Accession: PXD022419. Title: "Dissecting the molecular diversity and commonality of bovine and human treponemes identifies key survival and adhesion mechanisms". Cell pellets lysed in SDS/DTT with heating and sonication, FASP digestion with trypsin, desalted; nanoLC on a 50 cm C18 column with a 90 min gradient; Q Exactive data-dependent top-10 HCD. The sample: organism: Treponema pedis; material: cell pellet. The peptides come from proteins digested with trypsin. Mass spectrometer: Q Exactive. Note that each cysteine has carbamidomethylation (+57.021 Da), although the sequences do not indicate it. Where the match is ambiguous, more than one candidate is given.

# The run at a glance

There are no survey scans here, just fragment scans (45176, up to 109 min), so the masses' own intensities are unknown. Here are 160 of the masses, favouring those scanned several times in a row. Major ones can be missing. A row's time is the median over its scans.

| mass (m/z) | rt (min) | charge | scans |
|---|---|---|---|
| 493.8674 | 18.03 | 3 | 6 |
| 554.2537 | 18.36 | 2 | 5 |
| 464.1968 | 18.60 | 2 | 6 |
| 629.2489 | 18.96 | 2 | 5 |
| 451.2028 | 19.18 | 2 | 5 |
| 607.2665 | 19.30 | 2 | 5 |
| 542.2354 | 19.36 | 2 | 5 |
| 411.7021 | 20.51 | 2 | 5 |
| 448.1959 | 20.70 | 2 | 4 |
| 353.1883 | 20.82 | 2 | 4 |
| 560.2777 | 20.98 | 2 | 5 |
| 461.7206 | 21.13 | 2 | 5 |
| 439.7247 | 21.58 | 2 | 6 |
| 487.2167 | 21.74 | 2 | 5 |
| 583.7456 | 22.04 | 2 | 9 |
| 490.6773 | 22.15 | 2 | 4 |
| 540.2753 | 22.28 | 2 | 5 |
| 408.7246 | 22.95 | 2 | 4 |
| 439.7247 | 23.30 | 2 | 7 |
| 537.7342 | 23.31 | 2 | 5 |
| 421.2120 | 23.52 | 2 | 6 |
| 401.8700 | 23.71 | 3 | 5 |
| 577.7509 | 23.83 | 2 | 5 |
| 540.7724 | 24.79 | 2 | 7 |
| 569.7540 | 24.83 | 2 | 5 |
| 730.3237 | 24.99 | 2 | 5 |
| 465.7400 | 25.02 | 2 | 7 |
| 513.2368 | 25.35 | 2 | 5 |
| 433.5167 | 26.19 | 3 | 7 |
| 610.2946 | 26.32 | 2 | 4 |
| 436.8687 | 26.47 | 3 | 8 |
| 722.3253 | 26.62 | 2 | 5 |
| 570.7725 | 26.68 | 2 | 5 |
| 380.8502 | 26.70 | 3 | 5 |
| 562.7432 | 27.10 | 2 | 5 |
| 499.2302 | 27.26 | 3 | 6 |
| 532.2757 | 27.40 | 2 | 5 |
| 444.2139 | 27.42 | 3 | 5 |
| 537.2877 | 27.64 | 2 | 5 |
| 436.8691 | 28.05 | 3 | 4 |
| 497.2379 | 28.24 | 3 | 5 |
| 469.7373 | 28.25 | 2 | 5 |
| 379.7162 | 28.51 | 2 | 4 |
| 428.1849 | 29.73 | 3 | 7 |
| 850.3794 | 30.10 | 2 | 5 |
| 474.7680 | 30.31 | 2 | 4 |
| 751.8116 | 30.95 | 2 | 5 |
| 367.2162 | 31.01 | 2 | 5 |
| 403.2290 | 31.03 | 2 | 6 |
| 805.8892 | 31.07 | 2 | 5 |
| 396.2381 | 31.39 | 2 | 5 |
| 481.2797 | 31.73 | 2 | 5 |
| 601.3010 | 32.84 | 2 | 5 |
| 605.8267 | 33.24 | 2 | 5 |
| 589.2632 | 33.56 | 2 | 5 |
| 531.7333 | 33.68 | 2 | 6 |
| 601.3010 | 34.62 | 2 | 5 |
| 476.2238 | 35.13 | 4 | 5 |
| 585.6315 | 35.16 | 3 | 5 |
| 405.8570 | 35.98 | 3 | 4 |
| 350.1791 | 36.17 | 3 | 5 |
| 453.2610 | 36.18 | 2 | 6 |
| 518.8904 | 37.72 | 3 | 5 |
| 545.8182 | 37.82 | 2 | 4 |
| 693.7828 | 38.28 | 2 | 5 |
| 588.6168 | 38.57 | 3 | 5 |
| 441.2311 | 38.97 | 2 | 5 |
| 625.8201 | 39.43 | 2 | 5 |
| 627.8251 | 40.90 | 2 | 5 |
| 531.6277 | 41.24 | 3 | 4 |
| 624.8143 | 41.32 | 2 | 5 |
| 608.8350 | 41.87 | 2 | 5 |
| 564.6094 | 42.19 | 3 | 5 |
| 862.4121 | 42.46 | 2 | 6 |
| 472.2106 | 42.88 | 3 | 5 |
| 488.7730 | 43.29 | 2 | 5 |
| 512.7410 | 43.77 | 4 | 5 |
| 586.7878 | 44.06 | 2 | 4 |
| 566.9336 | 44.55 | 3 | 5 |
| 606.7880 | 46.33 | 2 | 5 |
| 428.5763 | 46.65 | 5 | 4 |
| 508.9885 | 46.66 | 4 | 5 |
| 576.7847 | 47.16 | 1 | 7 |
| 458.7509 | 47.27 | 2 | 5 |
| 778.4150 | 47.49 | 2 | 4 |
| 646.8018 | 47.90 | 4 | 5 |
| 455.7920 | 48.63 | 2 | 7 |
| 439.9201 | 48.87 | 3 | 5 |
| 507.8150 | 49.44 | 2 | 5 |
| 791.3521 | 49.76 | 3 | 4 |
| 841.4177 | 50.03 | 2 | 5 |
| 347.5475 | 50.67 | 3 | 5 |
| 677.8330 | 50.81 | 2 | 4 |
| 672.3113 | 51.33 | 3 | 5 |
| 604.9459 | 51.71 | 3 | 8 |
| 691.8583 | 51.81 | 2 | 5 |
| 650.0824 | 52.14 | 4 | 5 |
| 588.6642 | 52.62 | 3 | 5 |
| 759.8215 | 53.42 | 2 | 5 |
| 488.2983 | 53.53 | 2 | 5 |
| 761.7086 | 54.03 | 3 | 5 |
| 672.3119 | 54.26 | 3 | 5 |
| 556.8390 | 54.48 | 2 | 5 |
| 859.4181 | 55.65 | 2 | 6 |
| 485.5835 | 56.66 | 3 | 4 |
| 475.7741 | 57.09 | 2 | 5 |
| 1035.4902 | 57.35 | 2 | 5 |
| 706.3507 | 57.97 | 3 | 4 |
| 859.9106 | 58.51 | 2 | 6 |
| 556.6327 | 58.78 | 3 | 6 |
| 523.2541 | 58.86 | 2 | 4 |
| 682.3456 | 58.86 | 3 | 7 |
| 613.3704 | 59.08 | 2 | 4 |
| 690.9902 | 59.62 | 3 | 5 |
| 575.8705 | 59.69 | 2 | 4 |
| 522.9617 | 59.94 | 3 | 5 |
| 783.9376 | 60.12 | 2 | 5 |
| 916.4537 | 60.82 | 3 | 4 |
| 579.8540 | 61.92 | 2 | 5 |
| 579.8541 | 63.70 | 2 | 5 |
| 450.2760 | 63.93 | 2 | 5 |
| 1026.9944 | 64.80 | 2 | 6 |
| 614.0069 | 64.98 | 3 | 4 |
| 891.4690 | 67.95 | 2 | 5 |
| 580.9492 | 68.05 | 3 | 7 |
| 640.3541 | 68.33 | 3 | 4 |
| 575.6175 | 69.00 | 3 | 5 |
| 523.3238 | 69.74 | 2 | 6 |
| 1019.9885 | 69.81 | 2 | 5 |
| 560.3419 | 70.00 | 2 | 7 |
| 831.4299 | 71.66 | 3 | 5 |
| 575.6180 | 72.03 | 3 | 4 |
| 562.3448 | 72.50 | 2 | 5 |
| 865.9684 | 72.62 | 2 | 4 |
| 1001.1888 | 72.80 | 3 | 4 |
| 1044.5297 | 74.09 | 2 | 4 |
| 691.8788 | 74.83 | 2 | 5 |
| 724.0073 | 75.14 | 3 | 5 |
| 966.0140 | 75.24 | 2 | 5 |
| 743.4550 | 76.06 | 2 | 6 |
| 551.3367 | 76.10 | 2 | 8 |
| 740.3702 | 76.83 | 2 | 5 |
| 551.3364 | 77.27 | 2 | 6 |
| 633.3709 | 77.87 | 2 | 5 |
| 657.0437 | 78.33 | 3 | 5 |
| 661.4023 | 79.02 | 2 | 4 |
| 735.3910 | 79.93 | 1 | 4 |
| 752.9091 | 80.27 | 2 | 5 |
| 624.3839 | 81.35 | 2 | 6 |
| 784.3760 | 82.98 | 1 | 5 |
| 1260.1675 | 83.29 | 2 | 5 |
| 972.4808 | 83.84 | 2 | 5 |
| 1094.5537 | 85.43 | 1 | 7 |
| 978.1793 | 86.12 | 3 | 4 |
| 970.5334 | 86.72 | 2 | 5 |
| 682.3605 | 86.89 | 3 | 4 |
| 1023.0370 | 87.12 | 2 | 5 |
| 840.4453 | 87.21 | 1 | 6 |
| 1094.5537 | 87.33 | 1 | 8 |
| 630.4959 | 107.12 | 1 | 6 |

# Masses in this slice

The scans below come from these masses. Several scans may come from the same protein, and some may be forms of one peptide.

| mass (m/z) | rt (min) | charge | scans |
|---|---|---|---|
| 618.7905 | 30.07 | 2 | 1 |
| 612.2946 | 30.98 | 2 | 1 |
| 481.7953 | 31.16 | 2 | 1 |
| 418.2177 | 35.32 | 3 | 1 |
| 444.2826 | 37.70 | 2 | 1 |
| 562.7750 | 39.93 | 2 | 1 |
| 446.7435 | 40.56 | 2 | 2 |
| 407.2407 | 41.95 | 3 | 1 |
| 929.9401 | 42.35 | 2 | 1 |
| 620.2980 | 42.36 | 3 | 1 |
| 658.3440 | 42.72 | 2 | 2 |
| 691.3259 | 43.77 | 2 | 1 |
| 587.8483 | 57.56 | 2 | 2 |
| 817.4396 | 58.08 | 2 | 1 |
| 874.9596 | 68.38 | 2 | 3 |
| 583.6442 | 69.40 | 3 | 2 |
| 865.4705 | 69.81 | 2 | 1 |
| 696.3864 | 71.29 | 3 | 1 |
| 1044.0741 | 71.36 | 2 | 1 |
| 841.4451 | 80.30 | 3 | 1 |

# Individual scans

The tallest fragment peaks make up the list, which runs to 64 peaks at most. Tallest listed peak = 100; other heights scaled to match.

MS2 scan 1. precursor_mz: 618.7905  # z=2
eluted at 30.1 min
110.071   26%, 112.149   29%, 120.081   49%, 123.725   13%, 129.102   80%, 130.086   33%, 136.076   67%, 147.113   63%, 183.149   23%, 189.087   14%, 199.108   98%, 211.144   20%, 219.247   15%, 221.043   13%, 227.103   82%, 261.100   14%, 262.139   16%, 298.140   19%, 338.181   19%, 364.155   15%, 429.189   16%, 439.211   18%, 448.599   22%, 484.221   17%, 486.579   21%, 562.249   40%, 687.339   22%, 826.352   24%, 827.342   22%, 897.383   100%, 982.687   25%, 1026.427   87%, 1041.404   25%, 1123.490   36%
Best match: LPEANSSEFDK
Conf.: near certain, 99%
Also possible: none
Peak labels: y1 (147.11) | y2 (262.14) | y7 (826.35) | y8 (897.38) | y9 (1026.43) | y10 (1123.49) | y10^2+ (562.25) | b2 (211.14) | y1-H2O (129.10) | y1-NH3 (130.09) | a2 (183.15) | PE-CO internal (199.11) | PE internal (227.10) | PEA internal (298.14) | immonium F (120.08)

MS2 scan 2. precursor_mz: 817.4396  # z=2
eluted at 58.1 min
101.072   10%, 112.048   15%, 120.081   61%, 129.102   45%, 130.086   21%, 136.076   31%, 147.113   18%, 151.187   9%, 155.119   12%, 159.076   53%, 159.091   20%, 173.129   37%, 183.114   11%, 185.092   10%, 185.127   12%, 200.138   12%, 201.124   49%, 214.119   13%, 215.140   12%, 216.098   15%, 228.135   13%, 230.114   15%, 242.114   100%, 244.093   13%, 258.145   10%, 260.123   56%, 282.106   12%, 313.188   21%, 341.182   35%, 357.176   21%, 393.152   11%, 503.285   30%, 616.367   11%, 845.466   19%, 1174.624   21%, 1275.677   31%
Best match: TGTVTTDISAAINELK
Conf.: near certain, 99%
Also possible: none
Peak labels: y1 (147.11) | y4 (503.29) | y5 (616.37) | y8 (845.47) | y11 (1174.62) | y12 (1275.68) | b2 (159.08) | b3 (260.12) | y1-H2O (129.10) | y1-NH3 (130.09) | b3-H2O (242.11) | b4-H2O (341.18) | TV-CO internal (173.13) | TV-H2O internal (183.11) | AI internal (185.13) | IN-CO internal (200.14) | TV internal (201.12) | NE-CO internal (216.10) | IN internal (228.14) | SAA internal (230.11) | NE internal (244.09) | GTV internal (258.15) | INE internal (357.18)

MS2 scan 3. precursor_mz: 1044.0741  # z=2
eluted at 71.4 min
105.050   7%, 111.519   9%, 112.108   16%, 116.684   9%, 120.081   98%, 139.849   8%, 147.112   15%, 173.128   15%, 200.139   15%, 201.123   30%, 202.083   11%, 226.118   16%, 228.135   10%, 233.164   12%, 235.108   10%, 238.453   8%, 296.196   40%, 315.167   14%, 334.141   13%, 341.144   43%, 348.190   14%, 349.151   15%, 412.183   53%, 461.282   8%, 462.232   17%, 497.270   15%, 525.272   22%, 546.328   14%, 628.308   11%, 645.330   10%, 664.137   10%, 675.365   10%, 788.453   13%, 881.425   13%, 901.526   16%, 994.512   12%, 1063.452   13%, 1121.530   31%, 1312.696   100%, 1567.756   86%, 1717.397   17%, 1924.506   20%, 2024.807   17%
Best match: LSLFSNIPQDAIIENLTAK
Conf.: very likely, 90%
Also possible: none
Peak labels: y1 (147.11) | y5 (546.33) | y6 (675.37) | y7 (788.45) | y8 (901.53) | y12 (1312.70) | b2 (201.12) | b4 (461.28) | y2-H2O (200.14) | b3-H2O (296.20) | b6-NH3 (645.33) | a2 (173.13) | SNI internal (315.17) | PQD internal (341.14) | SLF internal (348.19) | FSN internal (349.15) | PQDA internal (412.18) | LFSN internal (462.23) | immonium F (120.08)

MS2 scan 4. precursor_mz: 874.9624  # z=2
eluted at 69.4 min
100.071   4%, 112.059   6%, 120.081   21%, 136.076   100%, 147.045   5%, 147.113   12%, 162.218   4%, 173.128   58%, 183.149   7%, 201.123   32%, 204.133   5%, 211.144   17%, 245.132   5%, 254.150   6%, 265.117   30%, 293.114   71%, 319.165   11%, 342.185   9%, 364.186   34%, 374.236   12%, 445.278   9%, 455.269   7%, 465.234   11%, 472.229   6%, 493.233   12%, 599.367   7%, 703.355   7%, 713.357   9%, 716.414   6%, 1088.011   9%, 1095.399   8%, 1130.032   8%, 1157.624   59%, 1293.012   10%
Best match: SIYEVPLMLEEAGLGK
Conf.: near certain, 99%
Also possible: none
Peak labels: y1 (147.11) | y2 (204.13) | y4 (374.24) | y5 (445.28) | y7 (703.36) | y11 (1157.62) | b2 (201.12) | b3 (364.19) | b4 (493.23) | a2 (173.13) | a4 (465.23) | PL-CO internal (183.15) | PL internal (211.14) | LM internal (245.13) | YE-CO internal (265.12) | YE internal (293.11) | PLM internal (342.19) | PLML internal (455.27) | PLMLEE internal (713.36) | immonium Y (136.08)

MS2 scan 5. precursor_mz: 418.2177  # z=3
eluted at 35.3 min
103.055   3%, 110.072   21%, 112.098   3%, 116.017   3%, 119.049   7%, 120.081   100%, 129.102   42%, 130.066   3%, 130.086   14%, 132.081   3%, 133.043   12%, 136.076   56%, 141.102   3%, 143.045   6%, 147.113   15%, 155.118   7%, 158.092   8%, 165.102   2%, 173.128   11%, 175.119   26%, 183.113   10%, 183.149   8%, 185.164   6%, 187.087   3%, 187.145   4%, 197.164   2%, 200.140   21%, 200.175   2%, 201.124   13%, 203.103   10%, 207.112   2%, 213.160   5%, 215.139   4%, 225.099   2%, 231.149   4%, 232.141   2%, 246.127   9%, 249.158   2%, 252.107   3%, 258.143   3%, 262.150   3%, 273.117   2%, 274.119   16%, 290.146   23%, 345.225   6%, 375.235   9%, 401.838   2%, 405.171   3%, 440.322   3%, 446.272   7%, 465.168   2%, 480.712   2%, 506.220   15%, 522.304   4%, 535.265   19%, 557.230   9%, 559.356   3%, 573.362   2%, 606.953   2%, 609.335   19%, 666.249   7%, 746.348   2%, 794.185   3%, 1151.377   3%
Best match: KVLVFCTDDR
Conf.: near certain, 99%
Also possible: none
Peak labels: y1 (175.12) | y2 (290.15) | y3 (405.17) | y4 (506.22) | y5 (666.25) | b4 (440.32) | y1-NH3 (158.09) | y2-NH3 (273.12) | a2 (200.18) | immonium F (120.08) | immonium C(cam) (133.04)

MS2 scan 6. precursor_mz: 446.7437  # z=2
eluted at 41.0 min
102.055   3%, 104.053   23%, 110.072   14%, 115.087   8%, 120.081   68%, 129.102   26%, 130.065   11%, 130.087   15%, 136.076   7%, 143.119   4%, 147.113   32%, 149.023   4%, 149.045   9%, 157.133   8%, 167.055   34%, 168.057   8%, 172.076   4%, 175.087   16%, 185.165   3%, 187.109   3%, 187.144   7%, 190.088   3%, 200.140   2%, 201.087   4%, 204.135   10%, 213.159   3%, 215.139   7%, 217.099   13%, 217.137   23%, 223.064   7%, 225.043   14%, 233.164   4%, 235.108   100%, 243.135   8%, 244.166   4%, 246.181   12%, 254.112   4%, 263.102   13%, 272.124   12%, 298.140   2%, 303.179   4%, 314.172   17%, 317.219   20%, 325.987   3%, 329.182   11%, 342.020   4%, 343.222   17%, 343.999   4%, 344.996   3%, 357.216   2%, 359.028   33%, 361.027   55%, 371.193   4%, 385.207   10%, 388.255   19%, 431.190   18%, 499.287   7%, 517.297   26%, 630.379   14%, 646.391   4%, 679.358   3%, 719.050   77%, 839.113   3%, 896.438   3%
Best match: DFIEAAVK
Conf.: near certain, 99%
Also possible: none
Peak labels: y1 (147.11) | y2 (246.18) | y3 (317.22) | y4 (388.26) | y5 (517.30) | y6 (630.38) | b2 (263.10) | y1-H2O (129.10) | y1-NH3 (130.09) | y5-H2O (499.29) | a2 (235.11) | EAA-H2O internal (254.11) | EAA internal (272.12) | IEA internal (314.17) | EAAV internal (371.19) | IEAA internal (385.21) | immonium E (102.06) | immonium F (120.08)

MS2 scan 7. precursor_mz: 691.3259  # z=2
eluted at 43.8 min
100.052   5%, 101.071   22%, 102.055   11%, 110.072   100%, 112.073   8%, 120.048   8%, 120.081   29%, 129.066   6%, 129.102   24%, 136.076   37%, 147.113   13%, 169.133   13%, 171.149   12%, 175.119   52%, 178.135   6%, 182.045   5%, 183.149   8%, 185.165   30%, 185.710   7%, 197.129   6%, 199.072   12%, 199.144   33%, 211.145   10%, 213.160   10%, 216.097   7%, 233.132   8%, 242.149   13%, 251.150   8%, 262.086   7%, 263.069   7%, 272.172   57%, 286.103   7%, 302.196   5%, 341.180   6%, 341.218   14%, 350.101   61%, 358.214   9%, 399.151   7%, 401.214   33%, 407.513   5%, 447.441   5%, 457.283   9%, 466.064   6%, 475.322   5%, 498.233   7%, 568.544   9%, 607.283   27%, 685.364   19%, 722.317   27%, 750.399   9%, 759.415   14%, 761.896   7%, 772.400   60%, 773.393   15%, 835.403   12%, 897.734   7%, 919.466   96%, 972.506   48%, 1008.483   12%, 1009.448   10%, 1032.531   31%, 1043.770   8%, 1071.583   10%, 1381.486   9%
Best match: SDM[+15.9949]IFSGINPER
Conf.: near certain, 99%
Also possible: none
Peak labels: y1 (175.12) | y3 (401.21) | y6 (685.36) | y7 (772.40) | y8 (919.47) | b3 (350.10) | y4-NH3 (498.23) | b3-CH4SO (286.10) | immonium E (102.06) | immonium F (120.08)

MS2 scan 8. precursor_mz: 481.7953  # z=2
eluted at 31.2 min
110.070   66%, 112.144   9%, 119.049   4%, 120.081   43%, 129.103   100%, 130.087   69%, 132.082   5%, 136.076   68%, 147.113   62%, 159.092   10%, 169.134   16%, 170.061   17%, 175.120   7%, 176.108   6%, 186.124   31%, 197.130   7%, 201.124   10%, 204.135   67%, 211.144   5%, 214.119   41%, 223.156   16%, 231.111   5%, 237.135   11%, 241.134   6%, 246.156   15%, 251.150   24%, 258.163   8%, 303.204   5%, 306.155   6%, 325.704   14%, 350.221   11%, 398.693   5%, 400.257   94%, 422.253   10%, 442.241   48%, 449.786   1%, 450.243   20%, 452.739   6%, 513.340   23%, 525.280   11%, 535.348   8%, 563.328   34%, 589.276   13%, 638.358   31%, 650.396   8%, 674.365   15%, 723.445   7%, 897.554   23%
Best match: GGVVHLPVGK
Conf.: near certain, 99%
Also possible: none
Peak labels: y1 (147.11) | y2 (204.14) | y3 (303.20) | y4 (400.26) | y5 (513.34) | y6 (650.40) | y6^2+ (325.70) | b3 (214.12) | b5 (450.24) | b6 (563.33) | y1-H2O (129.10) | y1-NH3 (130.09) | a3 (186.12) | a5 (422.25) | PV-CO internal (169.13) | PV internal (197.13) | LP internal (211.14) | HL-CO internal (223.16) | VH internal (237.14) | HL internal (251.15) | VHL internal (350.22) | immonium H (110.07)

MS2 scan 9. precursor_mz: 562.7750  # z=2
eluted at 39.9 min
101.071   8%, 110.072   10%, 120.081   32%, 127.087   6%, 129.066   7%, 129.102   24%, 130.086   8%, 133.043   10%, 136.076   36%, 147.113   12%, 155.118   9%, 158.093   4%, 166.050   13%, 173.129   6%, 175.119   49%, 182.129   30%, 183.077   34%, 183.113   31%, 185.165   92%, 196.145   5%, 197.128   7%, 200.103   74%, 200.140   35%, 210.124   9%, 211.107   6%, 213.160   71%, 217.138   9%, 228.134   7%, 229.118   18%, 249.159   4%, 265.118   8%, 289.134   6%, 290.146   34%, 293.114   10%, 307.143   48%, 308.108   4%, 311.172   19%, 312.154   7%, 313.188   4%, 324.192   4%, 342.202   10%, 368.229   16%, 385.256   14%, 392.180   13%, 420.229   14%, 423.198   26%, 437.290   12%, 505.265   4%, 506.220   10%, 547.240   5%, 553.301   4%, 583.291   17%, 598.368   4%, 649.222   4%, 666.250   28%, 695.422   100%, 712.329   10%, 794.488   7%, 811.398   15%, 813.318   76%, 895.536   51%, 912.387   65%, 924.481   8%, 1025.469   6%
Against scan 5, the neutral mass is about 128.10 Da lighter. The peaks in common include that scan's y1, y2, y4 and y5.
Best match: VLVFCTDDR
Conf.: near certain, 99%
Also possible: none
Peak labels: y1 (175.12) | y2 (290.15) | y4 (506.22) | y5 (666.25) | y6 (813.32) | y7 (912.39) | y8 (1025.47) | b2 (213.16) | y1-NH3 (158.09) | y5-NH3 (649.22) | a2 (185.17) | immonium F (120.08) | immonium C(cam) (133.04)
Looks chimeric with: AQIVEYLCK (2+), giving y1 (147.11) | b2 (200.10) | y2 (307.14) | b3 (313.19) | y3 (420.23) | y4 (583.29) | y5 (712.33) | y6 (811.40) | y7 (924.48)

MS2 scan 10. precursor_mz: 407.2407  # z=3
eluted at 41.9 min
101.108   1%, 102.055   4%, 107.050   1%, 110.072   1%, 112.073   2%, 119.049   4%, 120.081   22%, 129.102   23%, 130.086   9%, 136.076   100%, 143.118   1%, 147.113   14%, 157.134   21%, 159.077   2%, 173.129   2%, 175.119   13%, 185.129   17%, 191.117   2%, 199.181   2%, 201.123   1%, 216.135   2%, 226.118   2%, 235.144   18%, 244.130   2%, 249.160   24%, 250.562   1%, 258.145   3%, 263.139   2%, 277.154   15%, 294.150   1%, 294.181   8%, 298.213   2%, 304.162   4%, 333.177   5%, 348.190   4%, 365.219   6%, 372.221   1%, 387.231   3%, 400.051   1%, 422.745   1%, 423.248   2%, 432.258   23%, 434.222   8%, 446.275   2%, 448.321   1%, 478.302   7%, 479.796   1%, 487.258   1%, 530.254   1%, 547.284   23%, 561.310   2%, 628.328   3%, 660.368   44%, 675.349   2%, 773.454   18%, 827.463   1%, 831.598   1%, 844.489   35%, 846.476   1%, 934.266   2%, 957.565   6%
Best match: VYLAILDKER
Conf.: near certain, 99%
Also possible: none
Peak labels: y1 (175.12) | y2 (304.16) | y3 (432.26) | y4 (547.28) | y5 (660.37) | y6 (773.45) | y6^2+ (387.23) | y7 (844.49) | y7^2+ (422.75) | y8 (957.57) | b2 (263.14) | y4-NH3 (530.25) | y7-NH3 (827.46) | a2 (235.14) | LA-CO internal (157.13) | LA internal (185.13) | DK-CO internal (216.14) | DK internal (244.13) | YL-CO internal (249.16) | KE internal (258.15) | YL internal (277.15) | LAI internal (298.21) | YLA internal (348.19) | immonium K (101.11) | immonium E (102.06) | immonium Y (136.08)

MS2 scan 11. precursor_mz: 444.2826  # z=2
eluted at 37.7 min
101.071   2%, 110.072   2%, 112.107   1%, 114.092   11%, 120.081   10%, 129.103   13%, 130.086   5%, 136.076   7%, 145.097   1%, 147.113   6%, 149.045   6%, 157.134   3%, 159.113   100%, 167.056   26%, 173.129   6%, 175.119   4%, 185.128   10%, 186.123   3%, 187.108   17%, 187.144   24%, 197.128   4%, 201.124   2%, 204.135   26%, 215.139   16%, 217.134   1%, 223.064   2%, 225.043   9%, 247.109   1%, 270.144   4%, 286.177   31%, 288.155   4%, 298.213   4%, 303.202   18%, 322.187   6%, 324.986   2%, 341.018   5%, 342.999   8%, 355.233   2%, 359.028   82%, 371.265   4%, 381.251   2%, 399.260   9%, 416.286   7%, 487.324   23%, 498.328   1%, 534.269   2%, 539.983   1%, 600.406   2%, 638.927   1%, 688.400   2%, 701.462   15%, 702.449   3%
Best match: SVTIALVGK
Conf.: near certain, 99%
Also possible: none
Peak labels: y1 (147.11) | y2 (204.14) | y3 (303.20) | y4 (416.29) | y5 (487.32) | y6 (600.41) | y7 (701.46) | b2 (187.11) | b3 (288.16) | y1-H2O (129.10) | y1-NH3 (130.09) | y2-H2O (186.12) | y3-NH3 (286.18) | y4-NH3 (399.26) | b3-H2O (270.14) | a2 (159.11) | IA-CO internal (157.13) | VT-CO internal (173.13) | IA internal (185.13) | TI-CO internal (187.14) | TI-H2O internal (197.13) | VT internal (201.12) | TI internal (215.14) | IAL internal (298.21)

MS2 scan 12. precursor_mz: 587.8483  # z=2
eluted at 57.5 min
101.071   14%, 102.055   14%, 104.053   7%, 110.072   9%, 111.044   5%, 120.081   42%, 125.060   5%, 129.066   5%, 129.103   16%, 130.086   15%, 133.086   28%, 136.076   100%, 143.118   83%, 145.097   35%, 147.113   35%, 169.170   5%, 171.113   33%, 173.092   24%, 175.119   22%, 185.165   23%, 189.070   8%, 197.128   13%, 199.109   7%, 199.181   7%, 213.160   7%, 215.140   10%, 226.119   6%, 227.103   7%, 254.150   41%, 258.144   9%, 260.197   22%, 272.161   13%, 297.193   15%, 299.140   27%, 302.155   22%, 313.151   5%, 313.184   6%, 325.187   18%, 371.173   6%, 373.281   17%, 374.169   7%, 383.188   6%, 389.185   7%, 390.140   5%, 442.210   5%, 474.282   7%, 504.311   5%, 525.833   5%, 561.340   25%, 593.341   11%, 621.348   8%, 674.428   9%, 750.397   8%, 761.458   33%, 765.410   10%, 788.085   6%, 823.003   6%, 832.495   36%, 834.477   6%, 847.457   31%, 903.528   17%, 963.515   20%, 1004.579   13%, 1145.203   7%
Best match: GLTAASIGMLLK
Conf.: near certain, 99%
Also possible: none
Peak labels: y1 (147.11) | y2 (260.20) | y3 (373.28) | y5 (561.34) | y6 (674.43) | y7 (761.46) | y8 (832.50) | y9 (903.53) | y10 (1004.58) | b2 (171.11) | b3 (272.16) | y1-H2O (129.10) | y1-NH3 (130.09) | b3-H2O (254.15) | b4-H2O (325.19) | a2 (143.12) | SIG internal (258.14) | IGM internal (302.16) | SIGM internal (389.19) | immonium M (104.05)

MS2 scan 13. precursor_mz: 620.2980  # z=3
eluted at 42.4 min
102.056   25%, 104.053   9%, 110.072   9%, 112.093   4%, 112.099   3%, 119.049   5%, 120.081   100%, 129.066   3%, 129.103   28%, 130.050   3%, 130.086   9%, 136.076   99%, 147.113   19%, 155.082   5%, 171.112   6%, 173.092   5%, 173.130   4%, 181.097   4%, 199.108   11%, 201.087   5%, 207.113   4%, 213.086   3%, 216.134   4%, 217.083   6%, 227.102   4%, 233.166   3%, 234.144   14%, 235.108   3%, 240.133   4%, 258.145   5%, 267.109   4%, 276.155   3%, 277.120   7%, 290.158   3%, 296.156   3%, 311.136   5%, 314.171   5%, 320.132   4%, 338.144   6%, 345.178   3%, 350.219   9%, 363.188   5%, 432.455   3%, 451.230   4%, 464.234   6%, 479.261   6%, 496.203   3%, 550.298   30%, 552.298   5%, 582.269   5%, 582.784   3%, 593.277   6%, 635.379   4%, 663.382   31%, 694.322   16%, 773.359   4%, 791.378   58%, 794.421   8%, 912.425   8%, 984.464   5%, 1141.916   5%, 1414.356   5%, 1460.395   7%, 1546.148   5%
Best match: EALEAGAAYAGSSEYIEK
Conf.: very likely, 90%
Also possible: none
Peak labels: y1 (147.11) | y2 (276.16) | y4 (552.30) | y8 (912.43) | y15^2+ (773.36) | b2 (201.09) | b3 (314.17) | y1-H2O (129.10) | y1-NH3 (130.09) | y2-H2O (258.15) | b3-H2O (296.16) | a1 (102.06) | a2 (173.09) | immonium Y (136.08)

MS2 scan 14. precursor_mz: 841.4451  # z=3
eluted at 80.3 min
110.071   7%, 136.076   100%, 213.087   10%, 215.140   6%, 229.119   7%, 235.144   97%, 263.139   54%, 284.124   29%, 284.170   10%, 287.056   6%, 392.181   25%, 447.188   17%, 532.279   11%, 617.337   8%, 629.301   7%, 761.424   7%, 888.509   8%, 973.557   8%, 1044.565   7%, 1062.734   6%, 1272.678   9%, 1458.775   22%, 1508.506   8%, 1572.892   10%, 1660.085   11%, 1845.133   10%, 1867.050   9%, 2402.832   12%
Best match: YVELPDAYLSVVEALTAAGIYHK
Conf.: very likely, 90%
Also possible: none
Peak labels: y2 (284.17) | y5 (617.34) | y9 (973.56) | y10 (1044.57) | y12 (1272.68) | y14 (1458.78) | b2 (263.14) | b3 (392.18) | a2 (235.14) | PD internal (213.09) | LT internal (215.14) | VE internal (229.12) | PDA internal (284.12) | PDAY internal (447.19) | immonium H (110.07) | immonium Y (136.08)

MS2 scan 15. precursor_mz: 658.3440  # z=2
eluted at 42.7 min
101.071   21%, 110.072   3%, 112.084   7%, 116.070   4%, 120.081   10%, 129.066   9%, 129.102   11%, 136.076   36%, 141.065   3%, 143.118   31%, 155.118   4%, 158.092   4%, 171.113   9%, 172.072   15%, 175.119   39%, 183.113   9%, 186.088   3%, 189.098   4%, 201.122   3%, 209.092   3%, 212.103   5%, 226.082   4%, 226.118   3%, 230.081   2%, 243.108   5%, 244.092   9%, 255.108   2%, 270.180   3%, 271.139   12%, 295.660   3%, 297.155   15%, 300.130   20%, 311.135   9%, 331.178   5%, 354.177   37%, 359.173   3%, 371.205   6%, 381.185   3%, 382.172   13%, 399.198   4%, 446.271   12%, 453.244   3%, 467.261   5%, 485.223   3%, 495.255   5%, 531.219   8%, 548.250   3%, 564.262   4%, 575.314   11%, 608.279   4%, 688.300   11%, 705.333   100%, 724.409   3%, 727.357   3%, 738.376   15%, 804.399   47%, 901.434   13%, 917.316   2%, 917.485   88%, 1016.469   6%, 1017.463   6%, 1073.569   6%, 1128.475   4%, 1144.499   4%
Best match: GANGVIVPGGFGDR
Conf.: near certain, 99%
Also possible: none
Peak labels: y1 (175.12) | y6 (608.28) | y7 (705.33) | y8 (804.40) | y9 (917.49) | y11 (1073.57) | b2 (129.07) | b3 (243.11) | b4 (300.13) | b5 (399.20) | y1-NH3 (158.09) | y7-NH3 (688.30) | b3-NH3 (226.08) | b5-H2O (381.19) | b5-NH3 (382.17) | b6-NH3 (495.26) | a2 (101.07) | a5 (371.21) | NG internal (172.07) | AN internal (186.09) | PGG internal (212.10) | GVI internal (270.18) | NGV internal (271.14) | PGGF internal (359.17) | PGGFGD internal (531.22) | immonium F (120.08)
Looks chimeric with: AVQDYYESLAR (2+), giving b2 (171.11) | y4 (446.27) | y5 (575.31) | y6 (738.38) | y8 (1016.47)

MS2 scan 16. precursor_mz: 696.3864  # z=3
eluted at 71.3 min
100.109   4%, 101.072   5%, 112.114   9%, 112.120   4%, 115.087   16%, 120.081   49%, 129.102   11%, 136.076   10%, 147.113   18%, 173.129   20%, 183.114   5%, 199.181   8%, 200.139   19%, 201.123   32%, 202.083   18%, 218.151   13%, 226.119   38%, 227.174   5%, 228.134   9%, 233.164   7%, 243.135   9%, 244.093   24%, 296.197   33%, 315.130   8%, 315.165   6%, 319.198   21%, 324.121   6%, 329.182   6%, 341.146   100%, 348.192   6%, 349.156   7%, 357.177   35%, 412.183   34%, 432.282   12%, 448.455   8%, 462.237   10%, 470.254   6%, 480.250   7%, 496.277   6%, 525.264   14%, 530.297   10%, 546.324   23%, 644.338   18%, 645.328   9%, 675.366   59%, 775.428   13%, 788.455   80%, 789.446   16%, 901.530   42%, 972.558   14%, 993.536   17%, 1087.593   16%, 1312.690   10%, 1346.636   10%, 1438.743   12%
Same neutral mass as scan 3, in a different charge state and at about the same time. The peaks in common include scan 3's b2, y1, y5, y6, y7, y8 and y12.
Best match: LSLFSNIPQDAIIENLTAK
Conf.: near certain, 99%
Also possible: none
Peak labels: y1 (147.11) | y2 (218.15) | y3 (319.20) | y4 (432.28) | y5 (546.32) | y6 (675.37) | y7 (788.46) | y8 (901.53) | y9 (972.56) | y10 (1087.59) | y12 (1312.69) | b2 (201.12) | b7 (775.43) | y1-H2O (129.10) | y2-H2O (200.14) | y6-H2O^2+ (329.18) | b2-H2O (183.11) | b3-H2O (296.20) | b5-H2O (530.30) | b6-H2O (644.34) | b6-NH3 (645.33) | a2 (173.13) | II-CO internal (199.18) | SN internal (202.08) | PQ internal (226.12) | II internal (227.17) | NI internal (228.13) | IE internal (243.14) | QD internal (244.09) | QDA internal (315.13) | SNI internal (315.17) | PQD internal (341.15) | SLF internal (348.19) | IEN internal (357.18) | PQDA internal (412.18) | LFSN internal (462.24) | PQDAI internal (525.26) | immonium Q (101.07) | immonium F (120.08)

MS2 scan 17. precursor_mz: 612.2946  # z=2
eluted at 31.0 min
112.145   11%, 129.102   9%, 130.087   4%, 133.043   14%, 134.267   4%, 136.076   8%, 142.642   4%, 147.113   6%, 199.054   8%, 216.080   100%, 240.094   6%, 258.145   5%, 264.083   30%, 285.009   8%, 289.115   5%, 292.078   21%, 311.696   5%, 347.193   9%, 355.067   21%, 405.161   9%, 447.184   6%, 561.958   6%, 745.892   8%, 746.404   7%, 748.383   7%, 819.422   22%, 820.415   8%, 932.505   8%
Best match: CMIASNSLAEK
Conf.: near certain, 99%
Also possible: none
Peak labels: y1 (147.11) | y3 (347.19) | y7 (748.38) | y8 (819.42) | y9 (932.51) | b2 (292.08) | b3 (405.16) | y1-H2O (129.10) | y1-NH3 (130.09) | y2-H2O (258.15) | a1 (133.04) | a2 (264.08) | SNS internal (289.12)

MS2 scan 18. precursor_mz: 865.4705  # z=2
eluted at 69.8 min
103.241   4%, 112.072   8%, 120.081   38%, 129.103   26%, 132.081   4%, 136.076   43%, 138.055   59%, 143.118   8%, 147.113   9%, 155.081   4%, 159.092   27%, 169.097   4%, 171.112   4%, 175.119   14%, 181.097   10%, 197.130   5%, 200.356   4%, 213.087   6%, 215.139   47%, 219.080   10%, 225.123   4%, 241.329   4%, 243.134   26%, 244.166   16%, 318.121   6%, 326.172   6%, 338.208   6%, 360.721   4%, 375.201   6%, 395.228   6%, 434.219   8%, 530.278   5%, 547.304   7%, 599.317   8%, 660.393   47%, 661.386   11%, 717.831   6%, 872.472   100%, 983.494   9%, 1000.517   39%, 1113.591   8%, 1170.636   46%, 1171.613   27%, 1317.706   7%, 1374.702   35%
Best match: ELLGFGIQPDILVCR
Conf.: near certain, 99%
Also possible: none
Peak labels: y1 (175.12) | y3 (434.22) | y4 (547.30) | y5 (660.39) | y7 (872.47) | y8 (1000.52) | y9 (1113.59) | y10 (1170.64) | y11 (1317.71) | y12 (1374.70) | b2 (243.13) | y2-NH3 (318.12) | y4-NH3 (530.28) | y8-NH3 (983.49) | b2-H2O (225.12) | b3-H2O (338.21) | b4-H2O (395.23) | b6-H2O (599.32) | a2 (215.14) | LG-CO internal (143.12) | LG internal (171.11) | PD internal (213.09) | PDI internal (326.17) | LGFG internal (375.20) | immonium F (120.08)

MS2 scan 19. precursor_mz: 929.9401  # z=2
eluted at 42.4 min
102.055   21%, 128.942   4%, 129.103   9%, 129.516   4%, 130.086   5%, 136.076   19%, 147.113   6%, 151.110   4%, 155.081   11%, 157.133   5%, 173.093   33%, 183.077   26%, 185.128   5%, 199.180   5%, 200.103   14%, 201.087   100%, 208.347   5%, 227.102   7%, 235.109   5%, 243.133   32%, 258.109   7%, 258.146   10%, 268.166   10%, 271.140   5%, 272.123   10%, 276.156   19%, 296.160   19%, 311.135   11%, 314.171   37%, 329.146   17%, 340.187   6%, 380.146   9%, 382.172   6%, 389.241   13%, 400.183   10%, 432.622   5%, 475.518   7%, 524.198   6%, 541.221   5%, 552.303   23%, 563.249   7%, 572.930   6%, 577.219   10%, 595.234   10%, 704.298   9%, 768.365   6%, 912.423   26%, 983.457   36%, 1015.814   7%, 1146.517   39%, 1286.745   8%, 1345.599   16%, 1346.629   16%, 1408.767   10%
Same neutral mass as scan 13, at another charge and at about the same time. Recurring here: that scan's b2, b3, y1, y2, y4 and y8.
Best match: EALEAGAAYAGSSEYIEK
Conf.: near certain, 99%
Also possible: none
Peak labels: y1 (147.11) | y2 (276.16) | y3 (389.24) | y4 (552.30) | y6 (768.37) | y8 (912.42) | y9 (983.46) | y10 (1146.52) | b2 (201.09) | b3 (314.17) | y1-H2O (129.10) | y1-NH3 (130.09) | y2-H2O (258.15) | b2-H2O (183.08) | b3-H2O (296.16) | a1 (102.06) | a2 (173.09) | AL-CO internal (157.13) | AL internal (185.13) | AGA internal (200.10) | AY internal (235.11) | LE internal (243.13) | EAG internal (258.11) | AGAA internal (271.14) | EAGA internal (329.15) | SEY internal (380.15) | immonium Y (136.08)

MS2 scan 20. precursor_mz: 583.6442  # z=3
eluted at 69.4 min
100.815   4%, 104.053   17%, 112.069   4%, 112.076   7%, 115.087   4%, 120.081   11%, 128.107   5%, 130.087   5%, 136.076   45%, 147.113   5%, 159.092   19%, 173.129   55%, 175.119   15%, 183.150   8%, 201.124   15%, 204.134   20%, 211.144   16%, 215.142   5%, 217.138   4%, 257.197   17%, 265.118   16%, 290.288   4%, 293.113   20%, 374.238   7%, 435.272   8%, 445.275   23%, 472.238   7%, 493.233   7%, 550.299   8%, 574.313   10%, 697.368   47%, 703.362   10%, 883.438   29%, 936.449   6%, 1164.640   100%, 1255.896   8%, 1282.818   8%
Same neutral mass as scan 4, at another charge and at about the same time. Recurring here: that scan's b2, b4, y1, y2, y4, y5 and y7.
Best match: SIYEVPLMLEEAGLGK
Conf.: near certain, 99%
Also possible: none
Peak labels: y1 (147.11) | y2 (204.13) | y4 (374.24) | y5 (445.28) | y6 (574.31) | y7 (703.36) | b2 (201.12) | b4 (493.23) | y1-NH3 (130.09) | a2 (173.13) | immonium M (104.05) | immonium Y (136.08)

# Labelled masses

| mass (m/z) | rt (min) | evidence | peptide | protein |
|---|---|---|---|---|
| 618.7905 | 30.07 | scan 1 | LPEANSSEFDK | pyrG |
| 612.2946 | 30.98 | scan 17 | CMIASNSLAEK | pyrG |
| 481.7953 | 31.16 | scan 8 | GGVVHLPVGK | rplA |
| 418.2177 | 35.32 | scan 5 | KVLVFCTDDR | rplA |
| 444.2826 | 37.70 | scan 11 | SVTIALVGK | pyrG |
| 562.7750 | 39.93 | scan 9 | VLVFCTDDR | rplA |
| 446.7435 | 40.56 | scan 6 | DFIEAAVK | pyrG |
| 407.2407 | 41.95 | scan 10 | VYLAILDKER | pyrG |
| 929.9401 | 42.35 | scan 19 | EALEAGAAYAGSSEYIEK | rplA |
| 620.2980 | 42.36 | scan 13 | EALEAGAAYAGSSEYIEK | rplA |
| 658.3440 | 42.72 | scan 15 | GANGVIVPGGFGDR | pyrG |
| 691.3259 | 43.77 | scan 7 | SDM[+15.9949]IFSGINPER | pyrG |
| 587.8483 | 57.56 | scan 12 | GLTAASIGMLLK | pyrG |
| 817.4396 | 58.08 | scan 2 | TGTVTTDISAAINELK | rplA |
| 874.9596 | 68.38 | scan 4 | SIYEVPLMLEEAGLGK | pyrG |
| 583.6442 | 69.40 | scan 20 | SIYEVPLMLEEAGLGK | pyrG |
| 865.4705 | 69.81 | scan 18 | ELLGFGIQPDILVCR | pyrG |
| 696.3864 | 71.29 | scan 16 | LSLFSNIPQDAIIENLTAK | pyrG |
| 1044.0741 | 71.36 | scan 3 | LSLFSNIPQDAIIENLTAK | pyrG |
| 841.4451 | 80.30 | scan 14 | YVELPDAYLSVVEALTAAGIYHK | pyrG |

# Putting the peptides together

- Scans 1, 3, 4, 6, 7, 10, 11, 12, 14, 15, 16, 17, 18 and 20: 12 peptides of CTP synthase (pyrG, S5ZJN6, Treponema pedis). These scans cover residues 32-43, 108-117, 212-226, 239-273, 304-335, 360-373, 413-423, 452-462, 490-501 and 537-544 of its 550 residues.
- Scans 2, 5, 8, 9, 13 and 19: 5 peptides of Large ribosomal subunit protein uL1 (rplA, S6A2T1, Treponema pedis). These scans cover residues 70-79, 82-99, 138-153 and 164-173 of its 226 residues.